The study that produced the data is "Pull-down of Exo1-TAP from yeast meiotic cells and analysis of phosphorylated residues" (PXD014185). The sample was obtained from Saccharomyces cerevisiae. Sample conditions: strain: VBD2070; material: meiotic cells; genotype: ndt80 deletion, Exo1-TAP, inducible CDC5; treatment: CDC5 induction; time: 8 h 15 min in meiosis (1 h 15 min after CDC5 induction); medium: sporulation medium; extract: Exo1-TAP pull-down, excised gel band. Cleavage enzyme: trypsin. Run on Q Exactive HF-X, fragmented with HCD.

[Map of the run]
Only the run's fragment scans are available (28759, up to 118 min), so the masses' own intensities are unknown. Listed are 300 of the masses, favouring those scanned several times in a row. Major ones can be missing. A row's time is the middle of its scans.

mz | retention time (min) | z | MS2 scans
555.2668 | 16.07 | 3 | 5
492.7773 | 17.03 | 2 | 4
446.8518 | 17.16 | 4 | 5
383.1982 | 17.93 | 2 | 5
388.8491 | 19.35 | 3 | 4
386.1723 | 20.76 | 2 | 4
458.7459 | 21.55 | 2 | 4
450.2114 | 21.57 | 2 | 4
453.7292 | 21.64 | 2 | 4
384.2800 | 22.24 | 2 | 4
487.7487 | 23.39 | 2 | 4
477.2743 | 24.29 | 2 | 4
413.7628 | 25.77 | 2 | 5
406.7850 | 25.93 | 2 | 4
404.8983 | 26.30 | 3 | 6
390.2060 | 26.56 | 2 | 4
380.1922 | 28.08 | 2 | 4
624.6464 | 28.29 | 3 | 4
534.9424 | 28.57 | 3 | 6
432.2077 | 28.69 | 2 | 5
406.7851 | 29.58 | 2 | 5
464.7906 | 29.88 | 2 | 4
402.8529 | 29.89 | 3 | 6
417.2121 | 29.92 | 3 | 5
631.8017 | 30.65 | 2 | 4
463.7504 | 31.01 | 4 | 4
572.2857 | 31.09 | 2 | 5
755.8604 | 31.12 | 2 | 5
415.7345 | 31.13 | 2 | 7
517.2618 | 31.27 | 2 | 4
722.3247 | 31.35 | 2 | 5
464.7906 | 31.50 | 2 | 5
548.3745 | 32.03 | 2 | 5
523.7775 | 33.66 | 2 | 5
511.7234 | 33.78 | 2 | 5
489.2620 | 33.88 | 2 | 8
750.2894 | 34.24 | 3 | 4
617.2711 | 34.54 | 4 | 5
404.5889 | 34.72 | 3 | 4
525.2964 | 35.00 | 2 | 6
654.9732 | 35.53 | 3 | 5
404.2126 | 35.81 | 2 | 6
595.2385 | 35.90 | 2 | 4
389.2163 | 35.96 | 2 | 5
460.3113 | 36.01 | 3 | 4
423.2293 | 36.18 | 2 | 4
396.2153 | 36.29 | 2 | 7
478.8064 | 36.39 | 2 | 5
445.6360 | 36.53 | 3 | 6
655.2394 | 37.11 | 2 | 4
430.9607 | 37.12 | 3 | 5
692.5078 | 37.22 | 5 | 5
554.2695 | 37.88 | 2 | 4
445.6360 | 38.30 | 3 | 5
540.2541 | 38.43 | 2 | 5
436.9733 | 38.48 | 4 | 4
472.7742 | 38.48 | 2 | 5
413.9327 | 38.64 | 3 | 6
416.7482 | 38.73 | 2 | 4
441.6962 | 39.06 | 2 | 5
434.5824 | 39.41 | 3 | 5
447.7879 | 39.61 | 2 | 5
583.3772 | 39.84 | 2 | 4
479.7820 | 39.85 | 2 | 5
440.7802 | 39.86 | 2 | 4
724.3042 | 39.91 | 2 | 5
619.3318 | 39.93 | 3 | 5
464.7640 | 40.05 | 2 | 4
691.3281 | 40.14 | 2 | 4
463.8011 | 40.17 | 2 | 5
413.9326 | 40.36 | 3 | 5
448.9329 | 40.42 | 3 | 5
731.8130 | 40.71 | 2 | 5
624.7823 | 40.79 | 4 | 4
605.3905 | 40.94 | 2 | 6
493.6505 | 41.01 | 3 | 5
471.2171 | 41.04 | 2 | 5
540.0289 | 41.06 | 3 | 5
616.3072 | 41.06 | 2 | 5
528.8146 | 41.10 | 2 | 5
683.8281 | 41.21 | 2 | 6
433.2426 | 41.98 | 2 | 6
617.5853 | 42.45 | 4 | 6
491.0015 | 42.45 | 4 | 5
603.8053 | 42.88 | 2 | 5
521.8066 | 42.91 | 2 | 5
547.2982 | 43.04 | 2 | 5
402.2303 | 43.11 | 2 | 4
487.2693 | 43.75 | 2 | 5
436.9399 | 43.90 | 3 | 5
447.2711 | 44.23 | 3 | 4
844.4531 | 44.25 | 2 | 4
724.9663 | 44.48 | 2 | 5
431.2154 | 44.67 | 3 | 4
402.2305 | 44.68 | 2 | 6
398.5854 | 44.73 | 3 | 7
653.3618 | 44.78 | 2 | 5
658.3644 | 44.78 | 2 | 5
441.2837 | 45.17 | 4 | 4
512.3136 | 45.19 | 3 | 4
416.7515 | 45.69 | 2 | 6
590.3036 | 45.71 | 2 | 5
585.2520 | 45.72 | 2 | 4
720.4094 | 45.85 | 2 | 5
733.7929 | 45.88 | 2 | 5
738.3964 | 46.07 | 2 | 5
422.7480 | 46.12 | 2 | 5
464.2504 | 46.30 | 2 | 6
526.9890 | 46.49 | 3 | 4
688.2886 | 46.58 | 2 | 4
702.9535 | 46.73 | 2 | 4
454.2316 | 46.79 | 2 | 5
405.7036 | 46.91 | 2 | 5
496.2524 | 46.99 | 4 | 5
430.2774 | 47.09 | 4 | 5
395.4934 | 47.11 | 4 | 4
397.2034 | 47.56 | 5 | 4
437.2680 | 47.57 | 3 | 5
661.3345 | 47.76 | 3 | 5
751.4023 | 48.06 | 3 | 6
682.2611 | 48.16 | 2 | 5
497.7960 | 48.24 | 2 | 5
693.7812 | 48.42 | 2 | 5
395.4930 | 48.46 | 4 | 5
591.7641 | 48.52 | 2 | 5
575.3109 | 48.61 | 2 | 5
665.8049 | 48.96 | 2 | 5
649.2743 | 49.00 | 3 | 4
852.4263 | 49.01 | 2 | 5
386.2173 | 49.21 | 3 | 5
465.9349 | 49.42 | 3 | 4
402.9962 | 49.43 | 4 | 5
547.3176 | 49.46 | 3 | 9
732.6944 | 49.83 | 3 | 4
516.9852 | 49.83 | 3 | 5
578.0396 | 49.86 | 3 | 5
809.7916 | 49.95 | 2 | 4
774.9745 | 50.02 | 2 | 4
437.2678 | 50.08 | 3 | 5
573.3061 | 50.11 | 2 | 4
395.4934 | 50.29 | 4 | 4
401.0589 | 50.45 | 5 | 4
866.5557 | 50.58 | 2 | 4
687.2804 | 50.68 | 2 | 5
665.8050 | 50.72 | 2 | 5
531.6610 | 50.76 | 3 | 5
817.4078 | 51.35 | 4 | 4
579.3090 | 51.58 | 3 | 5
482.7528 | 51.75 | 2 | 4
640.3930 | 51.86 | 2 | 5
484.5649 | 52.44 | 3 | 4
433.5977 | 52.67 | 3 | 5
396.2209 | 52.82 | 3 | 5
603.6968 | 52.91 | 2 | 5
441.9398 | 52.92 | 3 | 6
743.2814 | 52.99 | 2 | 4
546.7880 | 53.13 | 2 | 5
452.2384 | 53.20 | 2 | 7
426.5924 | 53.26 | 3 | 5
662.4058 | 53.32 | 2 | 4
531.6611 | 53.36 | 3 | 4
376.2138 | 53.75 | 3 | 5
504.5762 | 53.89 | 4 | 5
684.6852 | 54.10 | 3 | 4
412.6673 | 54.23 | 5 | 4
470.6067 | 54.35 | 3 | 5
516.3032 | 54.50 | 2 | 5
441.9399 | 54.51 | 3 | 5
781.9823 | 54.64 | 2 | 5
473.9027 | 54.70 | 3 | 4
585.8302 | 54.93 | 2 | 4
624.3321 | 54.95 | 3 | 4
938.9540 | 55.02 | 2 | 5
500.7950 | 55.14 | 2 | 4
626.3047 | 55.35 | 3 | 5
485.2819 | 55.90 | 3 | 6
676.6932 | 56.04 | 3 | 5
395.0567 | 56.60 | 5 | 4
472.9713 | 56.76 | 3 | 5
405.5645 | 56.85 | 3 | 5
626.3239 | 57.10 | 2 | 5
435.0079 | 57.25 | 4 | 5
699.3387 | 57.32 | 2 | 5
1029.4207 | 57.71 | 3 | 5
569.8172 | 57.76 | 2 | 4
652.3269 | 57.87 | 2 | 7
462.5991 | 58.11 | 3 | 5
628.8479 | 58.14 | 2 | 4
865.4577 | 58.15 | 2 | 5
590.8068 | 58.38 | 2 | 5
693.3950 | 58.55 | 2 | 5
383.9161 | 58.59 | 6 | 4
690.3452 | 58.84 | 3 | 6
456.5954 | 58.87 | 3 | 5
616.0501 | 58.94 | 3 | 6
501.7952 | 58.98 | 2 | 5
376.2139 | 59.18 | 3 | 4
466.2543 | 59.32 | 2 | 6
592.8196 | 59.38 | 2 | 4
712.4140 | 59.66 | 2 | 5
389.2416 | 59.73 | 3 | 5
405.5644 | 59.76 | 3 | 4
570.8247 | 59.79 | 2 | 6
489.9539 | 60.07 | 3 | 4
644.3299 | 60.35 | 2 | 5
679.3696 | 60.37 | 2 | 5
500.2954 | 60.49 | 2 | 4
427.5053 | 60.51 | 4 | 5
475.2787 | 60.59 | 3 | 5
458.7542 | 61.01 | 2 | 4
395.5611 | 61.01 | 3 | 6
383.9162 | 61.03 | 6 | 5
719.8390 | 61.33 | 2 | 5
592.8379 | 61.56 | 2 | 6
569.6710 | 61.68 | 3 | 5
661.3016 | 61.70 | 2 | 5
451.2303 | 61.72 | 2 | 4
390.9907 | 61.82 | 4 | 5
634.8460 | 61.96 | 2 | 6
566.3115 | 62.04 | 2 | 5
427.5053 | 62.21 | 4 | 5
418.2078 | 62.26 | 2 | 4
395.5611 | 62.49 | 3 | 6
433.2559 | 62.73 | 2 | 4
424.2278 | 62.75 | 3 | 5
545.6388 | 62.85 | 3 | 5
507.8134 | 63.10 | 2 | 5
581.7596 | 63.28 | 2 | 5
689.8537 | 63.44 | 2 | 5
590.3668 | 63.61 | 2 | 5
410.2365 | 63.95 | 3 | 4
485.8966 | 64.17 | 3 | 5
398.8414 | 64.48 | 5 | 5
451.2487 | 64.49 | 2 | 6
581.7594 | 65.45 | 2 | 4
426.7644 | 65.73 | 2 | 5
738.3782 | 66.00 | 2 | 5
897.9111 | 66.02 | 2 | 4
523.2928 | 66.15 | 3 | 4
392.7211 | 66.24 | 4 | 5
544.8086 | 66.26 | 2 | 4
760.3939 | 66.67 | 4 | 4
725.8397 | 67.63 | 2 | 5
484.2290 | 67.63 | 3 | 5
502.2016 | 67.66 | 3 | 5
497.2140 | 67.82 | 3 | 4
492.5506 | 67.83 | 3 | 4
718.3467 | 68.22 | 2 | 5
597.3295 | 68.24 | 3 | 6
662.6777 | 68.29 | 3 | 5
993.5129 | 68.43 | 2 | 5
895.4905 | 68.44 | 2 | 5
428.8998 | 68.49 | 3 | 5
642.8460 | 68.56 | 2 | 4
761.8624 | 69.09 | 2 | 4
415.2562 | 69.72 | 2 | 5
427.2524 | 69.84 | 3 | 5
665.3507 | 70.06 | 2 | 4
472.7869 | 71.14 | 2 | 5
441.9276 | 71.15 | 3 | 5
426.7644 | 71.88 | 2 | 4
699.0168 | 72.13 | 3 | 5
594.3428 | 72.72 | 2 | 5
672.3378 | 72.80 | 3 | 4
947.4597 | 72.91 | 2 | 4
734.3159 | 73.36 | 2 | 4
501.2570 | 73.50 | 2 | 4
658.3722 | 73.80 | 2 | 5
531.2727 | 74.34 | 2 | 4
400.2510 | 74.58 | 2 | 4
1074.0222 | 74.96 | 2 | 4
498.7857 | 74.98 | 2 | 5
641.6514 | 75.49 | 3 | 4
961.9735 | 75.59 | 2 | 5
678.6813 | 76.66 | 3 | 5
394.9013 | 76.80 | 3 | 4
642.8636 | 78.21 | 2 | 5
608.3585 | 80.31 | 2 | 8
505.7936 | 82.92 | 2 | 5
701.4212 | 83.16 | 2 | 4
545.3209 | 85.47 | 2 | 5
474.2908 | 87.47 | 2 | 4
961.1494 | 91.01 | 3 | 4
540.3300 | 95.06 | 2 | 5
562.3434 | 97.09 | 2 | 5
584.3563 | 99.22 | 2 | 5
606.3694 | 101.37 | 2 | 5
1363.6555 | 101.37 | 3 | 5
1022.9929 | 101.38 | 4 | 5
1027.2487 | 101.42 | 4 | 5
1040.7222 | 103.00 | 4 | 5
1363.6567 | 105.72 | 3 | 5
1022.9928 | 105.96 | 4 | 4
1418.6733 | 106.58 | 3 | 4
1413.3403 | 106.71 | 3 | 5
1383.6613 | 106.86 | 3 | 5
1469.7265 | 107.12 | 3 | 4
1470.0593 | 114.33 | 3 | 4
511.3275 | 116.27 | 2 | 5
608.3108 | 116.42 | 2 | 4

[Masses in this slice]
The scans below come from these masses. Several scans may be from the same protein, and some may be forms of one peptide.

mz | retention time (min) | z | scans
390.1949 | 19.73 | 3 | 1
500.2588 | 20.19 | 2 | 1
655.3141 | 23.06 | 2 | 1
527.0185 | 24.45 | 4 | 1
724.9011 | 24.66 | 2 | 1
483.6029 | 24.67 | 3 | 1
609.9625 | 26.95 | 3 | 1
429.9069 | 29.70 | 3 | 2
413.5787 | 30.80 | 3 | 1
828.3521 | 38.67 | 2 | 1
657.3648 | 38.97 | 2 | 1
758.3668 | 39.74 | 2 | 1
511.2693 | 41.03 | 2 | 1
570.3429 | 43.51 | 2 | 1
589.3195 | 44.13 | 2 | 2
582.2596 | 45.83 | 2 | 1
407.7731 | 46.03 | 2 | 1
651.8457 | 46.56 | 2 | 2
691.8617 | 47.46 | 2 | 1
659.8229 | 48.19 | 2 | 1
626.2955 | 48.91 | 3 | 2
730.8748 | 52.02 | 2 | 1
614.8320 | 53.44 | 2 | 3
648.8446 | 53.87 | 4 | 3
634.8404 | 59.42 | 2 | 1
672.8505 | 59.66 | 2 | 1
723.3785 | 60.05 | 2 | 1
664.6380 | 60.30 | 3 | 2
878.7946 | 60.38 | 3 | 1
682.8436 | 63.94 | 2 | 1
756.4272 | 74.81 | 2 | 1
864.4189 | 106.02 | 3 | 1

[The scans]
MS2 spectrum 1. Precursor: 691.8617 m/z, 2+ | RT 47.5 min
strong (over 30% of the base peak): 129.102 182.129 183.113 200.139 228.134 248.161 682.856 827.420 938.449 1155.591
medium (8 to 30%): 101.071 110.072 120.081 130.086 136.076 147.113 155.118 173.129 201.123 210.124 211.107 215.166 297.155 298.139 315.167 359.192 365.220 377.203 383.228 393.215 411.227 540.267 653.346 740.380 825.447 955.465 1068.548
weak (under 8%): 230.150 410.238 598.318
Peptide call: QVSLQSSLYETK, 99%
From: Zinc-regulated protein 8 (ZRG8, A6ZQY2)
Labelled peaks:
- 101.071: a1
- 129.102: y1-H2O
- 130.086: y1-NH3
- 136.076: immonium Y
- 147.113: y1
- 173.129: internal SL-CO
- 183.113: internal SL-H2O
- 200.139: a2
- 201.123: internal SL
- 210.124: b2-H2O
- 211.107: b2-NH3
- 228.134: b2
- 230.150: y2-H2O
- 248.161: y2
- 297.155: b3-H2O
- 298.139: b3-NH3
- 315.167: b3
- 359.192: y3-H2O
- 377.203: y3
- 410.238: b4-H2O
- 411.227: b4-NH3
- 540.267: y4
- 653.346: y5
- 682.856: precursor-H2O++
- 740.380: y6
- 825.447: b8-H2O
- 827.420: y7
- 938.449: y8-NH3
- 955.465: y8
- 1068.548: y9
- 1155.591: y10

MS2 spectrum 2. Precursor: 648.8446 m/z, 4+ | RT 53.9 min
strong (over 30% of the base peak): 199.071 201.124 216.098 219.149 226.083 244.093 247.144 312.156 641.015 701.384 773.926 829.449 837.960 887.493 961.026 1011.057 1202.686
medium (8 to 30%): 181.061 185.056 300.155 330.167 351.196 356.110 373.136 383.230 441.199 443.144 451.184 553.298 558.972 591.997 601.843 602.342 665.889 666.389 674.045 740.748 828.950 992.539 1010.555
Peptide call: NEESLVFVQTDKPIYKPEQTVK, 99%
From: Alpha-2-macroglobulin (A2M, Q7SIH1, Bos taurus), a common contaminant
Labelled peaks:
- 201.124: internal SL
- 216.098: a2
- 219.149: internal VF-CO
- 226.083: b2-H2O
- 244.093: b2
- 247.144: internal VF
- 312.156: internal ESL-H2O
- 330.167: internal ESL
- 351.196: y6++
- 356.110: b3-NH3
- 373.136: b3
- 443.144: b4-NH3
- 558.972: y14+++
- 591.997: y15+++
- 601.843: y10++
- 602.342: y10++ isotope
- 641.015: y16+++
- 665.889: y11++
- 666.389: y11++ isotope
- 674.045: y17+++
- 701.384: y6
- 740.748: y19+++
- 773.926: y13++
- 828.950: y14-H2O++
- 829.449: y14-NH3++
- 837.960: y14++
- 887.493: y15++
- 961.026: y16++
- 992.539: y8
- 1010.555: y17++
- 1011.057: y17++ isotope
- 1202.686: y10

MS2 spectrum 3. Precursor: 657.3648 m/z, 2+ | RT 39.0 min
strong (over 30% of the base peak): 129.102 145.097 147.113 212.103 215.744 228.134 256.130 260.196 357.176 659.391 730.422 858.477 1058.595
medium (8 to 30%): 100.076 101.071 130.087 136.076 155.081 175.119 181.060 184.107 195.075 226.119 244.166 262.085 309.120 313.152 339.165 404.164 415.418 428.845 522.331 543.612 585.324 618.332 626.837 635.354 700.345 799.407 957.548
Peptide call: [Delta:H(2)C(2)]-TQTVQAHYVLK, 75%
From: Alpha-2-macroglobulin (A2M, Q7SIH1, Bos taurus), a common contaminant, if the peptide is right
Labelled peaks:
- 100.076: a1
- 101.071: immonium Q
- 129.102: y1-H2O
- 130.087: y1-NH3
- 136.076: immonium Y
- 147.113: y1
- 228.134: a2
- 256.130: b2
- 260.196: y2
- 339.165: b3-H2O
- 357.176: b3
- 522.331: y4
- 585.324: y10-NH3++
- 659.391: y5
- 730.422: y6
- 858.477: y7
- 957.548: y8
- 1058.595: y9

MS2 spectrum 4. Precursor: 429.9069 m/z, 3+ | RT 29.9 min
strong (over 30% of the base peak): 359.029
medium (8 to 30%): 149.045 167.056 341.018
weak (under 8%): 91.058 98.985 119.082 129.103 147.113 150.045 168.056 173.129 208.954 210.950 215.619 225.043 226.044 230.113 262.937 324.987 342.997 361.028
Peptide call: TQTVQAHYVLK, 60%
From: Alpha-2-macroglobulin (A2M, Q7SIH1, Bos taurus), a common contaminant, if the peptide is right
Labelled peaks:
- 129.103: y1-H2O
- 147.113: y1
- 230.113: b2

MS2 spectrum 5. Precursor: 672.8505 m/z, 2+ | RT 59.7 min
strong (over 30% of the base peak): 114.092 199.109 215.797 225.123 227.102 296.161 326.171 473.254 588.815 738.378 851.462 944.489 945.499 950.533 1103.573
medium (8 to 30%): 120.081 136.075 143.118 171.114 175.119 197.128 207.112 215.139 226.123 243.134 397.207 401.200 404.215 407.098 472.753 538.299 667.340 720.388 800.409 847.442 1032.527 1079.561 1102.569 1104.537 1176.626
Peptide call: [Acetyl]-VTASPQSLC[Carbamidomethyl]ALR, 35%
From: Alpha-2-macroglobulin (A2M, Q7SIH1, Bos taurus), a common contaminant, if the peptide is right
Labelled peaks:
- 114.092: a1
- 175.119: y1
- 215.139: a2
- 225.123: b2-H2O
- 243.134: b2
- 296.161: b3-H2O
- 401.200: b4
- 472.753: y8++
- 847.442: y7
- 1102.569: y10

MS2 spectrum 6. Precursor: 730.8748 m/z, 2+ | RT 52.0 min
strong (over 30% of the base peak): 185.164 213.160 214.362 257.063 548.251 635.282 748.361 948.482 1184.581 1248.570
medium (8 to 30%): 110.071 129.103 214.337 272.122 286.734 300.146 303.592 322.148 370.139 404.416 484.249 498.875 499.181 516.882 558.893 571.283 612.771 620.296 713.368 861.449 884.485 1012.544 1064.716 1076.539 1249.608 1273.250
Peptide call: IVGDQSLLSPEM[Oxidation]R, 99%
From: Dehydrodolichyl diphosphate synthase complex subunit SRT1 (SRT1, Q03175)
Labelled peaks:
- 185.164: a2
- 213.160: b2
- 272.122: internal VGD
- 484.249: y4-CH4SO
- 548.251: y4
- 571.283: y5-CH4SO
- 635.282: y5
- 748.361: y6
- 861.449: y7
- 884.485: y8-CH4SO
- 948.482: y8
- 1012.544: y9-CH4SO
- 1076.539: y9

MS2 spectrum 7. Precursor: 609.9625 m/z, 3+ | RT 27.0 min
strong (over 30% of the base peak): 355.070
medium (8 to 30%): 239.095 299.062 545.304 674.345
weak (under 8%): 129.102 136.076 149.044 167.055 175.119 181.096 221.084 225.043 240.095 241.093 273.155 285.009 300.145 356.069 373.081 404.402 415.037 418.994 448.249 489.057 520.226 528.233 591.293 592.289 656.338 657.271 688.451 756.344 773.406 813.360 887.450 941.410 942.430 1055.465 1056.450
Peptide call: YQNHNVGQNVEPSSVR, 99%
From: Zinc-regulated protein 8 (ZRG8, A6ZQY2)
Labelled peaks:
- 136.076: immonium Y
- 175.119: y1
- 273.155: y5++
- 448.249: y4
- 528.233: b9++
- 545.304: y5
- 656.338: y6-H2O
- 657.271: b5
- 674.345: y6
- 756.344: b6
- 773.406: y7
- 813.360: b7
- 887.450: y8
- 941.410: b8
- 1055.465: b9

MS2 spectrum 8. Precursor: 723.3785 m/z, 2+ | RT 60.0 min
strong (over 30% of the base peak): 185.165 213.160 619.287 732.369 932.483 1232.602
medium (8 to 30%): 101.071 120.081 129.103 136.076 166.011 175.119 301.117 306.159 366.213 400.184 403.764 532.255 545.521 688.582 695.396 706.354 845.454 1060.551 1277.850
Peptide call: IVGDQSLLSPEMR via the M+1 peak, 99%
From: Dehydrodolichyl diphosphate synthase complex subunit SRT1 (SRT1, Q03175)
Labelled peaks:
- 101.071: immonium Q
- 175.119: y1
- 185.165: a2
- 213.160: b2
- 301.117: internal GDQ
- 306.159: y2
- 400.184: internal VGDQ
- 532.255: y4
- 619.287: y5
- 732.369: y6
- 845.454: y7
- 932.483: y8
- 1060.551: y9
- 1232.602: y11

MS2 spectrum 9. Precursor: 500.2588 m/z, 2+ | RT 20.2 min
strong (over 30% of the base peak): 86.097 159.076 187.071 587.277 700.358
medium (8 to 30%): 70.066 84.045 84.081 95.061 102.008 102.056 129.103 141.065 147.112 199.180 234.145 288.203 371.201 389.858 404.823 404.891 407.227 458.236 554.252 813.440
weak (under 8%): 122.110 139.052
Peptide call: GELIESHSK, 99%
From: Elongation factor 3B (HEF3, P53978)
Labelled peaks:
- 84.045: immonium E-H2O
- 84.081: immonium K-NH3
- 86.097: immonium L/I
- 102.056: immonium E
- 129.103: y1-H2O
- 147.112: y1
- 159.076: a2
- 187.071: b2
- 234.145: y2
- 371.201: y3
- 407.227: y7++
- 458.236: y4
- 587.277: y5
- 700.358: y6
- 813.440: y7

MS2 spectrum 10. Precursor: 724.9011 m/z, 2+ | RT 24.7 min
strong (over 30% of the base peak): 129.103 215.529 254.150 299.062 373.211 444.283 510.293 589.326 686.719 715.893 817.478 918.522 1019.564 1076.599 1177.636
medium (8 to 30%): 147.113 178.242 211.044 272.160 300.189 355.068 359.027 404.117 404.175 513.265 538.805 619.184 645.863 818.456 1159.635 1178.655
Peptide call: ASLTGTTGSTKPTVK, 99%
From: Zinc-regulated protein 8 (ZRG8, A6ZQY2)
Labelled peaks:
- 129.103: y1-H2O
- 147.113: y1
- 254.150: b3-H2O
- 272.160: b3
- 373.211: b4
- 444.283: y4
- 510.293: y10++
- 513.265: b6-H2O
- 538.805: y11++
- 589.326: y12++
- 645.863: y13++
- 715.893: precursor-H2O++
- 817.478: y8
- 918.522: y9
- 1019.564: y10
- 1076.599: y11
- 1159.635: y12-H2O
- 1177.636: y12

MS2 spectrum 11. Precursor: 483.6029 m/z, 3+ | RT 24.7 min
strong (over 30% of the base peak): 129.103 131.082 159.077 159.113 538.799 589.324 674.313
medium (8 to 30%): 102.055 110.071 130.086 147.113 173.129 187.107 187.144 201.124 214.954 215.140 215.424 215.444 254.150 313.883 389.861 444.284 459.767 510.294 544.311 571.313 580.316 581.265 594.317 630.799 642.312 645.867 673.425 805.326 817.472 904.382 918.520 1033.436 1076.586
The same neutral mass as scan 10, at another charge and at about the same time. Recurring here: scan 10's y4, y8, y9, y10++, y11, y11++, y12++ and y13++.
Peptide call: ASLTGTTGSTKPTVK, 99%
From: Zinc-regulated protein 8 (ZRG8, A6ZQY2)
Labelled peaks:
- 129.103: y1-H2O
- 130.086: y1-NH3
- 131.082: a2
- 147.113: y1
- 159.077: b2
- 173.129: internal SL-CO
- 187.144: internal LT-CO
- 201.124: internal SL
- 215.140: internal LT
- 254.150: b3-H2O
- 444.284: y4
- 459.767: y9++
- 510.294: y10++
- 538.799: y11++
- 580.316: y12-H2O++
- 589.324: y12++
- 645.867: y13++
- 673.425: y6
- 817.472: y8
- 918.520: y9
- 1076.586: y11

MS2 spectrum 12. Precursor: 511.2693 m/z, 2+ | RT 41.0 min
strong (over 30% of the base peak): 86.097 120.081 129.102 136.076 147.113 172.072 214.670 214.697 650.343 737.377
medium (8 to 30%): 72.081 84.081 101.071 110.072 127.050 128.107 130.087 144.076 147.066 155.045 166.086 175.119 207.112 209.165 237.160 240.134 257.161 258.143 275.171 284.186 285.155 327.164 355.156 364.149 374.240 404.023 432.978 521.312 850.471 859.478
Peptide call: GNLSEFVQK, 99%
From: Elongation factor 3B (HEF3, P53978)
Labelled peaks:
- 72.081: immonium V
- 84.081: immonium K-NH3
- 86.097: immonium L/I
- 101.071: immonium Q
- 120.081: immonium F
- 129.102: y1-H2O
- 130.087: y1-NH3
- 144.076: a2
- 147.113: y1
- 155.045: b2-NH3
- 172.072: b2
- 257.161: a3
- 258.143: y2-NH3
- 275.171: y2
- 285.155: b3
- 355.156: b4-NH3
- 364.149: internal SEF
- 374.240: y3
- 521.312: y4
- 650.343: y5
- 737.377: y6
- 850.471: y7

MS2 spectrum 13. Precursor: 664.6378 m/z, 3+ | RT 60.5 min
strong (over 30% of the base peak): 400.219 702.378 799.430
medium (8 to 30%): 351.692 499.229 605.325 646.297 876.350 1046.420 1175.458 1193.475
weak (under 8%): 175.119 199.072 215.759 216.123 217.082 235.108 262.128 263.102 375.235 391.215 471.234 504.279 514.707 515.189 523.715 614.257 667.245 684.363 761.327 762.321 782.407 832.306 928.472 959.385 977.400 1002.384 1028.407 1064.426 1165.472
Peptide call: DFVHFDDTSEPPTETVR, 99%
From: Alpha-2-macroglobulin (A2M, Q7SIH1, Bos taurus), a common contaminant
Labelled peaks:
- 175.119: y1
- 199.072: internal DT-H2O
- 217.082: internal DT
- 235.108: a2
- 263.102: b2
- 351.692: y6++
- 375.235: y3
- 391.215: y7-H2O++
- 400.219: y7++
- 471.234: a4
- 499.229: b4
- 504.279: y4
- 515.189: internal HFDD
- 523.715: b9-H2O++
- 605.325: y5
- 646.297: b5
- 684.363: y6-H2O
- 702.378: y6
- 761.327: b6
- 782.407: y7-NH3
- 799.430: y7
- 876.350: b7
- 928.472: y8
- 959.385: b8-H2O
- 977.400: b8
- 1046.420: b9-H2O
- 1064.426: b9
- 1165.472: a10
- 1175.458: b10-H2O
- 1193.475: b10

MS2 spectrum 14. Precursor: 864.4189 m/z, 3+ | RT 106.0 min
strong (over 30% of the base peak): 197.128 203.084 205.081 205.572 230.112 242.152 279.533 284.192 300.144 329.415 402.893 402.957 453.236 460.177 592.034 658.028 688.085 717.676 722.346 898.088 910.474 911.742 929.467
Peptide call: none found

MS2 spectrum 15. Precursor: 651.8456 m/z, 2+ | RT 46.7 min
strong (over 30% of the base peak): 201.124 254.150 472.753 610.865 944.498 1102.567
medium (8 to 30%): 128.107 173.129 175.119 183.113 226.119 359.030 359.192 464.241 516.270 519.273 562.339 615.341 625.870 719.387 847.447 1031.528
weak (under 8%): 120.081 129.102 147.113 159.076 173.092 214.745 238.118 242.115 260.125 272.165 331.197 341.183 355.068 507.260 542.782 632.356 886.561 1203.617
Peptide call: VTASPQSLC[Carbamidomethyl]ALR, 99%
From: Alpha-2-macroglobulin (A2M, Q7SIH1, Bos taurus), a common contaminant
Labelled peaks:
- 159.076: internal AS
- 173.092: internal TA
- 173.129: a2
- 175.119: y1
- 183.113: b2-H2O
- 201.124: b2
- 226.119: internal PQ
- 242.115: internal TAS-H2O
- 254.150: b3-H2O
- 260.125: internal TAS
- 331.197: a4
- 341.183: b4-H2O
- 359.192: b4
- 464.241: y8-NH3++
- 472.753: y8++
- 507.260: y9-H2O++
- 516.270: y9++
- 519.273: y4
- 542.782: y10-H2O++
- 632.356: y5
- 719.387: y6
- 847.447: y7
- 944.498: y8
- 1031.528: y9
- 1102.567: y10
- 1203.617: y11

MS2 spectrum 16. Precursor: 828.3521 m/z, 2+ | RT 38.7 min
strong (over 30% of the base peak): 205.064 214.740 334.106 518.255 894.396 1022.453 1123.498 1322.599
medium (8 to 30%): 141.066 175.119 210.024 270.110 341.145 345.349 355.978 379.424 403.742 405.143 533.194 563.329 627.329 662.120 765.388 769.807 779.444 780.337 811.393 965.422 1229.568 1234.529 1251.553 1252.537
Peptide call: M[Oxidation]GEAQTGANFDDVER, 99%
From: Meiotic recombination protein REC8 (REC8, Q12188)
Labelled peaks:
- 141.066: b2-CH4SO
- 175.119: y1
- 205.064: b2
- 270.110: b3-CH4SO
- 334.106: b3
- 341.145: b4-CH4SO
- 405.143: b4
- 518.255: y4
- 533.194: b5
- 780.337: y6
- 894.396: y7
- 965.422: y8
- 1022.453: y9
- 1123.498: y10
- 1234.529: y11-NH3
- 1251.553: y11
- 1322.599: y12

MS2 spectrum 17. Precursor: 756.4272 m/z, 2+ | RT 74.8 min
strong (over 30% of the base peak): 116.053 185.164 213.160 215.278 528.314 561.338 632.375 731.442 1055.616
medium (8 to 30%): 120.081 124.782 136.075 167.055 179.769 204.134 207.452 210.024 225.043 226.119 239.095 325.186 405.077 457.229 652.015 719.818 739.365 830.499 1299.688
Peptide call: LVEDPQVVAPFLGK, 99%
From: Elongation factor 3B (HEF3, P53978)
Labelled peaks:
- 120.081: immonium F
- 185.164: a2
- 204.134: y2
- 213.160: b2
- 226.119: internal PQ
- 325.186: internal PQV
- 457.229: b4
- 528.314: y10++
- 561.338: y5
- 632.375: y6
- 731.442: y7
- 1055.616: y10
- 1299.688: y12

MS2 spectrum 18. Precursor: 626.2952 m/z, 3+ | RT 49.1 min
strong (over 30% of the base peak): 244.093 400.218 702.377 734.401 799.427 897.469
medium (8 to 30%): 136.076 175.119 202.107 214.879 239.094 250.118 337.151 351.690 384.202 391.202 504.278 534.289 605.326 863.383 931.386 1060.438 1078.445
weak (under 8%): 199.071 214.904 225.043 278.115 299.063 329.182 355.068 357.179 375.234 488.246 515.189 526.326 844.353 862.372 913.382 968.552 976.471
Against scan 13, the neutral mass is about 115.03 Da lighter. Shared peaks include that scan's y1, y3, y4, y5, y6, y6++, y7 and y7++. Shifted by that mass: scan 13's b4 to 384.202 (b3 here), b8 to 862.372 (b7 here), b10 to 1078.445 (b9 here).
Peptide call: FVHFDDTSEPPTETVR, 99%
From: Alpha-2-macroglobulin (A2M, Q7SIH1, Bos taurus), a common contaminant
Labelled peaks:
- 175.119: y1
- 351.690: y6++
- 375.234: y3
- 384.202: b3
- 400.218: y7++
- 504.278: y4
- 515.189: internal HFDD
- 605.326: y5
- 702.377: y6
- 799.427: y7
- 844.353: b7-H2O
- 862.372: b7
- 931.386: b8-H2O
- 1060.438: b9-H2O
- 1078.445: b9

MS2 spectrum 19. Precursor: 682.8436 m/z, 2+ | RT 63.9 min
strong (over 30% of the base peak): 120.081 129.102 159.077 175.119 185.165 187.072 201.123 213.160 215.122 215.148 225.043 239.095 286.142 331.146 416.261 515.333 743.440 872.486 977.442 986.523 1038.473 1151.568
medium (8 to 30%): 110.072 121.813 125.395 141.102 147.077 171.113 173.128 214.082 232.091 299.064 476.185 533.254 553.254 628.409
Peptide call: SSGFNEDIVGALR, 99%
From: Meiotic recombination protein REC8 (REC8, Q12188)
Labelled peaks:
- 120.081: immonium F
- 147.077: a2
- 175.119: y1
- 214.082: b3-H2O
- 232.091: b3
- 416.261: y4
- 476.185: b5-NH3
- 515.333: y5
- 628.409: y6
- 743.440: y7
- 872.486: y8
- 986.523: y9

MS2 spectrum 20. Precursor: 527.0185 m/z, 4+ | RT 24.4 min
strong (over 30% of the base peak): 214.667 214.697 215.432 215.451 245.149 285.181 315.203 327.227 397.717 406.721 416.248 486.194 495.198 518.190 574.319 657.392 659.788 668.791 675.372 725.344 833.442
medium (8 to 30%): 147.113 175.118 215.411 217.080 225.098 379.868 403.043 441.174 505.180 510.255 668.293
Peptide call: SESHPPNHPHSQILQTPAK, 90%
From: Zinc-regulated protein 8 (ZRG8, A6ZQY2)
Labelled peaks:
- 147.113: y1
- 217.080: b2
- 315.203: y3
- 416.248: y4
- 441.174: b4
- 657.392: y6
- 659.788: b12-NH3++
- 668.293: b12++
- 668.791: b12++ isotope

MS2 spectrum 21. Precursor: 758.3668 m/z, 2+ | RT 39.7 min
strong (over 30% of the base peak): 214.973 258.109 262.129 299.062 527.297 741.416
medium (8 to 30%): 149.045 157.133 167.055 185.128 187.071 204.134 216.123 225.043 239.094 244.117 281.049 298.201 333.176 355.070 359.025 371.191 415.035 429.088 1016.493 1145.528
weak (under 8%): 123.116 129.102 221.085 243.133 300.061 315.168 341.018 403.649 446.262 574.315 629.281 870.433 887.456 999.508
Peptide call: ADALEEQGQQLEGK, 99%
From: Protein ECM11 (ECM11, Q04110)
Labelled peaks:
- 129.102: y1-H2O
- 187.071: b2
- 204.134: y2
- 258.109: b3
- 315.168: y3-H2O
- 333.176: y3
- 371.191: b4
- 446.262: y4
- 574.315: y5
- 629.281: b6
- 870.433: y8-NH3
- 887.456: y8
- 1016.493: y9
- 1145.528: y10

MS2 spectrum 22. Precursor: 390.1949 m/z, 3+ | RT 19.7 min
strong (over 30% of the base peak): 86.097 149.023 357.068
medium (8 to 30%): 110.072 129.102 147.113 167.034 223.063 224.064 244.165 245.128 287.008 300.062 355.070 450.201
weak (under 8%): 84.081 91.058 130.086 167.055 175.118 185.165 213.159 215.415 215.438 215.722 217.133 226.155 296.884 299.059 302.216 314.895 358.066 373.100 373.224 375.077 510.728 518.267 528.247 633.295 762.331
Peptide call: LGVHEDTQNR, 99%
From: ATP-dependent molecular chaperone HSC82 (HSC82, P15108) (or a close relative)
Labelled peaks:
- 86.097: immonium L/I
- 110.072: immonium H
- 175.118: y1
- 450.201: y7++
- 518.267: y4
- 528.247: y9++
- 633.295: y5
- 762.331: y6

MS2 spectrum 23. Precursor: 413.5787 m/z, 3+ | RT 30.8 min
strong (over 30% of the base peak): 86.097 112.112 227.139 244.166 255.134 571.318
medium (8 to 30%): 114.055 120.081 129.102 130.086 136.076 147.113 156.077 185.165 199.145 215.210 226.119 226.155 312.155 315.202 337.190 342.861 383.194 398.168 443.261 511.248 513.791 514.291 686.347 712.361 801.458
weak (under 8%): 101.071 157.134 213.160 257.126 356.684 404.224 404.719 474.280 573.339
Peptide call: VIPQVEVGNRK, 99%
From: SWI/SNF chromatin-remodeling complex subunit SNF5 (SNF5, P18480)
Labelled peaks:
- 86.097: immonium L/I
- 101.071: immonium Q
- 129.102: y1-H2O
- 130.086: y1-NH3
- 147.113: y1
- 185.165: a2
- 213.160: b2
- 342.861: y9+++
- 474.280: y4
- 513.791: y9++
- 514.291: y9++ isotope
- 801.458: y7

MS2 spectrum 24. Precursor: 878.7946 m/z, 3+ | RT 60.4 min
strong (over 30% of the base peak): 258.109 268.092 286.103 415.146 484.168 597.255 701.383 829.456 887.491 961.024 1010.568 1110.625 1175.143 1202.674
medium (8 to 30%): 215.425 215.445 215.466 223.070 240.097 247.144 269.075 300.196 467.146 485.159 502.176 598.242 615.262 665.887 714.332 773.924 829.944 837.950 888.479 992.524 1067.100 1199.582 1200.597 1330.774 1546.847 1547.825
Relative to scan 2, the neutral mass is about 42.01 Da heavier. The peaks in common include scan 2's y6, y10, y11++, y13++, y14++, y15++, y16++ and y17++. Moved by the same mass: scan 2's b2 to 286.103, b3 to 415.146.
Peptide call: [Acetyl]-NEESLVFVQTDKPIYKPEQTVK, 75%
From: Alpha-2-macroglobulin (A2M, Q7SIH1, Bos taurus), a common contaminant, if the peptide is right
Labelled peaks:
- 247.144: internal VF
- 258.109: a2
- 268.092: b2-H2O
- 269.075: b2-NH3
- 286.103: b2
- 415.146: b3
- 484.168: b4-H2O
- 485.159: b4-NH3
- 502.176: b4
- 597.255: b5-H2O
- 598.242: b5-NH3
- 615.262: b5
- 665.887: y11++
- 701.383: y6
- 714.332: b6
- 773.924: y13++
- 837.950: y14++
- 887.491: y15++
- 961.024: y16++
- 1010.568: y17++
- 1067.100: y18++
- 1110.625: y19++
- 1175.143: y20++
- 1202.674: y10
- 1330.774: y11
- 1546.847: y13

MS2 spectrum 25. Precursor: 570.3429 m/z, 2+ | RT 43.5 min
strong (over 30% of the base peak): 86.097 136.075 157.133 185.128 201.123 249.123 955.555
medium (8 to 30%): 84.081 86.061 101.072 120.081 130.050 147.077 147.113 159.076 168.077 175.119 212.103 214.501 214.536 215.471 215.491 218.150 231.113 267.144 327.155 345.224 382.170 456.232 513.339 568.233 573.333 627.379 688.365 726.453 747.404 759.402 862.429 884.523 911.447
Peptide call: AIASAVNPVAVK, 98%
From: Elongation factor 3B (HEF3, P53978)
Labelled peaks:
- 84.081: immonium K-NH3
- 86.097: immonium L/I
- 147.113: y1
- 157.133: a2
- 185.128: b2
- 513.339: y5
- 627.379: y6
- 726.453: y7
- 884.523: y9
- 955.555: y10

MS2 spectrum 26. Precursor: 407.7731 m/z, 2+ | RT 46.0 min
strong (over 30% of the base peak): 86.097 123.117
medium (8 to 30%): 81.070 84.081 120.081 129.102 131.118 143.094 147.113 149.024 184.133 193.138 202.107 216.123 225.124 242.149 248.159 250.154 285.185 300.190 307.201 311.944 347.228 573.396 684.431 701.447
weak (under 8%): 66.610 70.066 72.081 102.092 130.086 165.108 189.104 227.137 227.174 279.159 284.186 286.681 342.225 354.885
Peptide call: LQLIVTK, 45%; or IQLLVTK, 45%
The sequence fits with Ile and with Leu.
From: ATP-dependent molecular chaperone HSC82 (HSC82, P15108) (or a close relative)
Labelled peaks for the leading candidate:
- 72.081: immonium V
- 84.081: immonium K-NH3
- 86.097: immonium L/I
- 129.102: y1-H2O
- 130.086: y1-NH3
- 147.113: y1
- 225.124: b2-NH3
- 227.174: internal LI
- 242.149: b2
- 248.159: y2
- 342.225: y6-H2O++
- 347.228: y3
- 573.396: y5
- 684.431: y6-NH3
- 701.447: y6

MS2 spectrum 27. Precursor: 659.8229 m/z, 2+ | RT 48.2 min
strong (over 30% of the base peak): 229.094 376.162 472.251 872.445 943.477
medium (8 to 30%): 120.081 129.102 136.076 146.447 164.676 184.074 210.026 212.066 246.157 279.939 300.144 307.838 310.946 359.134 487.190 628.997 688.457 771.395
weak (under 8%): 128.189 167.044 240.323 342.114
Peptide call: NNFATIADPEAR, 99%
From: Elongation factor 3B (HEF3, P53978)
Labelled peaks:
- 120.081: immonium F
- 212.066: b2-NH3
- 229.094: b2
- 246.157: y2
- 359.134: b3-NH3
- 376.162: b3
- 472.251: y4
- 771.395: y7
- 872.445: y8
- 943.477: y9

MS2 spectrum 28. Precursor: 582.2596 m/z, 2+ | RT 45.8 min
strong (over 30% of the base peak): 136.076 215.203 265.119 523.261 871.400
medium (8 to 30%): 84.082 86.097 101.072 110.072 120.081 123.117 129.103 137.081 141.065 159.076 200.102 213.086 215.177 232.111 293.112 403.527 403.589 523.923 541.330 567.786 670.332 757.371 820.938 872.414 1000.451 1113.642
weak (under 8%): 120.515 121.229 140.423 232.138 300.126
Peptide call: YENSFSGFGR, 99%
From: AP-1-like transcription factor YAP1 (YAP1, P19880)
Labelled peaks:
- 120.081: immonium F
- 136.076: immonium Y
- 137.081: immonium Y isotope
- 232.138: y2
- 265.119: a2
- 293.112: b2
- 523.261: y5
- 670.332: y6
- 757.371: y7
- 871.400: y8
- 1000.451: y9

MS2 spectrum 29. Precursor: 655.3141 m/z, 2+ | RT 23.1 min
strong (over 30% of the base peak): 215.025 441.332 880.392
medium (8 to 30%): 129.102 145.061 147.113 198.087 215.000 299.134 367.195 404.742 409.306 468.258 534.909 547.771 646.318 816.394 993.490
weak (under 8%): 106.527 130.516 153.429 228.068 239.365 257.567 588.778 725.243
Peptide call: GSATLSM[Oxidation]AHAGYK, 99%
From: Malate dehydrogenase, cytoplasmic (MDH2, P22133)
Labelled peaks:
- 129.102: y1-H2O
- 145.061: b2
- 147.113: y1
- 198.087: b3-H2O
- 299.134: b4-H2O
- 367.195: y3
- 547.771: y10++
- 646.318: y6
- 816.394: y8-CH4SO
- 880.392: y8
- 993.490: y9

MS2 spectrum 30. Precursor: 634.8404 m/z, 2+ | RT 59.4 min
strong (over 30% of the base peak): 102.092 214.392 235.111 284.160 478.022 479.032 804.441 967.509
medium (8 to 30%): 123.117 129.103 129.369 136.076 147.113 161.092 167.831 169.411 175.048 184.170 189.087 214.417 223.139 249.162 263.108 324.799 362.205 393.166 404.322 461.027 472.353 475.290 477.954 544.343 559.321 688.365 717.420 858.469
Peptide call: STIYSEILQSK, 99%
From: Protein SBE22 (SBE22, P38814)
Labelled peaks:
- 129.103: y1-H2O
- 136.076: immonium Y
- 147.113: y1
- 161.092: a2
- 189.087: b2
- 284.160: b3-H2O
- 362.205: y3
- 475.290: y4
- 717.420: y6
- 804.441: y7
- 967.509: y8

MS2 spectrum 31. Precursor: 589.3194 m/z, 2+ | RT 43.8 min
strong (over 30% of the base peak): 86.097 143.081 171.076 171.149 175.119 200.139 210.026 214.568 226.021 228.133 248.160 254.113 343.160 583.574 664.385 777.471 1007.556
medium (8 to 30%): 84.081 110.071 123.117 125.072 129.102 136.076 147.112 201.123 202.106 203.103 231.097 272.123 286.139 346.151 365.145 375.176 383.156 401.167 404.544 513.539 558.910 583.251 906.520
Peptide call: [Acetyl]-GATEITTTITK, 80%
From: Alpha-2-macroglobulin (A2M, Q7SIH1, Bos taurus), a common contaminant, if the peptide is right
Labelled peaks:
- 84.081: immonium K-NH3
- 86.097: immonium L/I
- 129.102: y1-H2O
- 143.081: a2
- 147.112: y1
- 171.076: b2
- 203.103: internal TT
- 231.097: internal TE
- 248.160: y2
- 254.113: b3-H2O
- 272.123: b3
- 383.156: b4-H2O
- 401.167: b4
- 664.385: y6
- 777.471: y7
- 906.520: y8
- 1007.556: y9

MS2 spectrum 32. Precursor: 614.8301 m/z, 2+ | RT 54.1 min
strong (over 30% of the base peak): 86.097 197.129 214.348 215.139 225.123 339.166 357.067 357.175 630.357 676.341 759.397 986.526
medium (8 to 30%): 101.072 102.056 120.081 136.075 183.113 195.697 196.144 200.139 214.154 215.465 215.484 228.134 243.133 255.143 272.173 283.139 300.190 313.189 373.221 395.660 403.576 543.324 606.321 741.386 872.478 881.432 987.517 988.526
Peptide call: EINIESGLTPR, 99%
From: Malate dehydrogenase, cytoplasmic (MDH2, P22133)
Labelled peaks:
- 86.097: immonium L/I
- 102.056: a1
- 200.139: internal IN-CO
- 215.139: a2
- 225.123: b2-H2O
- 228.134: internal IN
- 243.133: b2
- 255.143: y2-NH3
- 272.173: y2
- 339.166: b3-H2O
- 357.175: b3
- 373.221: y3
- 543.324: y5
- 606.321: precursor-NH3++
- 630.357: y6
- 741.386: y7-H2O
- 759.397: y7
- 872.478: y8
- 986.526: y9

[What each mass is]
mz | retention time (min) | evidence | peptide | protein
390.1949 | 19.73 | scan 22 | LGVHEDTQNR | HSC82 (or a close relative)
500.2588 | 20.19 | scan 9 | GELIESHSK | HEF3
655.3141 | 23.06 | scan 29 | GSATLSM[Oxidation]AHAGYK | MDH2
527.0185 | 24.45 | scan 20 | SESHPPNHPHSQILQTPAK | ZRG8
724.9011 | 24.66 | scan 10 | ASLTGTTGSTKPTVK | ZRG8
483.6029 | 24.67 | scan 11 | ASLTGTTGSTKPTVK | ZRG8
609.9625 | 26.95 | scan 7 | YQNHNVGQNVEPSSVR | ZRG8
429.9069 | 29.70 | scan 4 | TQTVQAHYVLK (uncertain) | A2M of Bos taurus, a contaminant, if the peptide is right
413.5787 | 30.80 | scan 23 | VIPQVEVGNRK | SNF5
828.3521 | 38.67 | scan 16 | M[Oxidation]GEAQTGANFDDVER | REC8
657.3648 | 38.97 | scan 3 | [Delta:H(2)C(2)]-TQTVQAHYVLK (uncertain) | A2M of Bos taurus, a contaminant, if the peptide is right
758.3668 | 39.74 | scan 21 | ADALEEQGQQLEGK | ECM11
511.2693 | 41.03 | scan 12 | GNLSEFVQK | HEF3
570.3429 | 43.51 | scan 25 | AIASAVNPVAVK | HEF3
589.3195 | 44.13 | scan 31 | [Acetyl]-GATEITTTITK (uncertain) | A2M of Bos taurus, a contaminant, if the peptide is right
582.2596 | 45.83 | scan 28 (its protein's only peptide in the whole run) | YENSFSGFGR | YAP1 (rests on one peptide)
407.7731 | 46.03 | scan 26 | LQLIVTK (I or L uncertain) | HSC82 (or a close relative)
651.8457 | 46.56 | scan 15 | VTASPQSLC[Carbamidomethyl]ALR | A2M of Bos taurus, a contaminant
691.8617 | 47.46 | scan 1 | QVSLQSSLYETK | ZRG8
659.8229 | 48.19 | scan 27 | NNFATIADPEAR | HEF3
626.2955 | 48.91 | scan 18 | FVHFDDTSEPPTETVR | A2M of Bos taurus, a contaminant
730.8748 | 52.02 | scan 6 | IVGDQSLLSPEM[Oxidation]R | SRT1
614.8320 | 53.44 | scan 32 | EINIESGLTPR | MDH2
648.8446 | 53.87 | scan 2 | NEESLVFVQTDKPIYKPEQTVK | A2M of Bos taurus, a contaminant
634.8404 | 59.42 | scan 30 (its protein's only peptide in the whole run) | STIYSEILQSK | SBE22 (rests on one peptide)
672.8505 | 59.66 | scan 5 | [Acetyl]-VTASPQSLC[Carbamidomethyl]ALR (only a guess) | A2M of Bos taurus, a contaminant, if the peptide is right
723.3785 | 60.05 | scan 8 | IVGDQSLLSPEMR via the M+1 peak | SRT1
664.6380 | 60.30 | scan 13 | DFVHFDDTSEPPTETVR | A2M of Bos taurus, a contaminant
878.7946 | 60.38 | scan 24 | [Acetyl]-NEESLVFVQTDKPIYKPEQTVK (uncertain) | A2M of Bos taurus, a contaminant, if the peptide is right
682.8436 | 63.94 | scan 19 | SSGFNEDIVGALR | REC8
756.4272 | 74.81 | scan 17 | LVEDPQVVAPFLGK | HEF3
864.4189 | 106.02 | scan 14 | unassigned | -

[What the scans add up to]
- Scans 1, 7, 10, 11 and 20: 4 peptides of Zinc-regulated protein 8 (ZRG8, A6ZQY2). These scans cover residues 688-702, 739-769 and 997-1012 of its 1076 residues.
- Scans 2, 13, 15 and 18: 4 peptides of Alpha-2-macroglobulin (A2M, Q7SIH1, Bos taurus), a common contaminant. These scans cover residues 124-145, 587-598 and 718-734 of its 1510 residues. Scans 3, 4, 5, 24 and 31 may belong here too.
- Scans 9, 12, 17, 25 and 27: 5 peptides of Elongation factor 3B (HEF3, P53978). These scans cover residues 116-127, 276-289, 296-307, 623-631 and 843-851 of its 1044 residues.
- Scans 16 and 19: 2 peptides of Meiotic recombination protein REC8 (REC8, Q12188). These scans cover residues 521-533 and 616-630 of its 680 residues.
- Scans 22 and 26: 2 peptides of ATP-dependent molecular chaperone HSC82 (HSC82, P15108). These scans cover residues 205-211 and 423-432 of its 705 residues. Each could also come from a close relative.
- Scans 29 and 32: 2 peptides of Malate dehydrogenase, cytoplasmic (MDH2, P22133). These scans cover residues 192-202 and 260-272 of its 377 residues.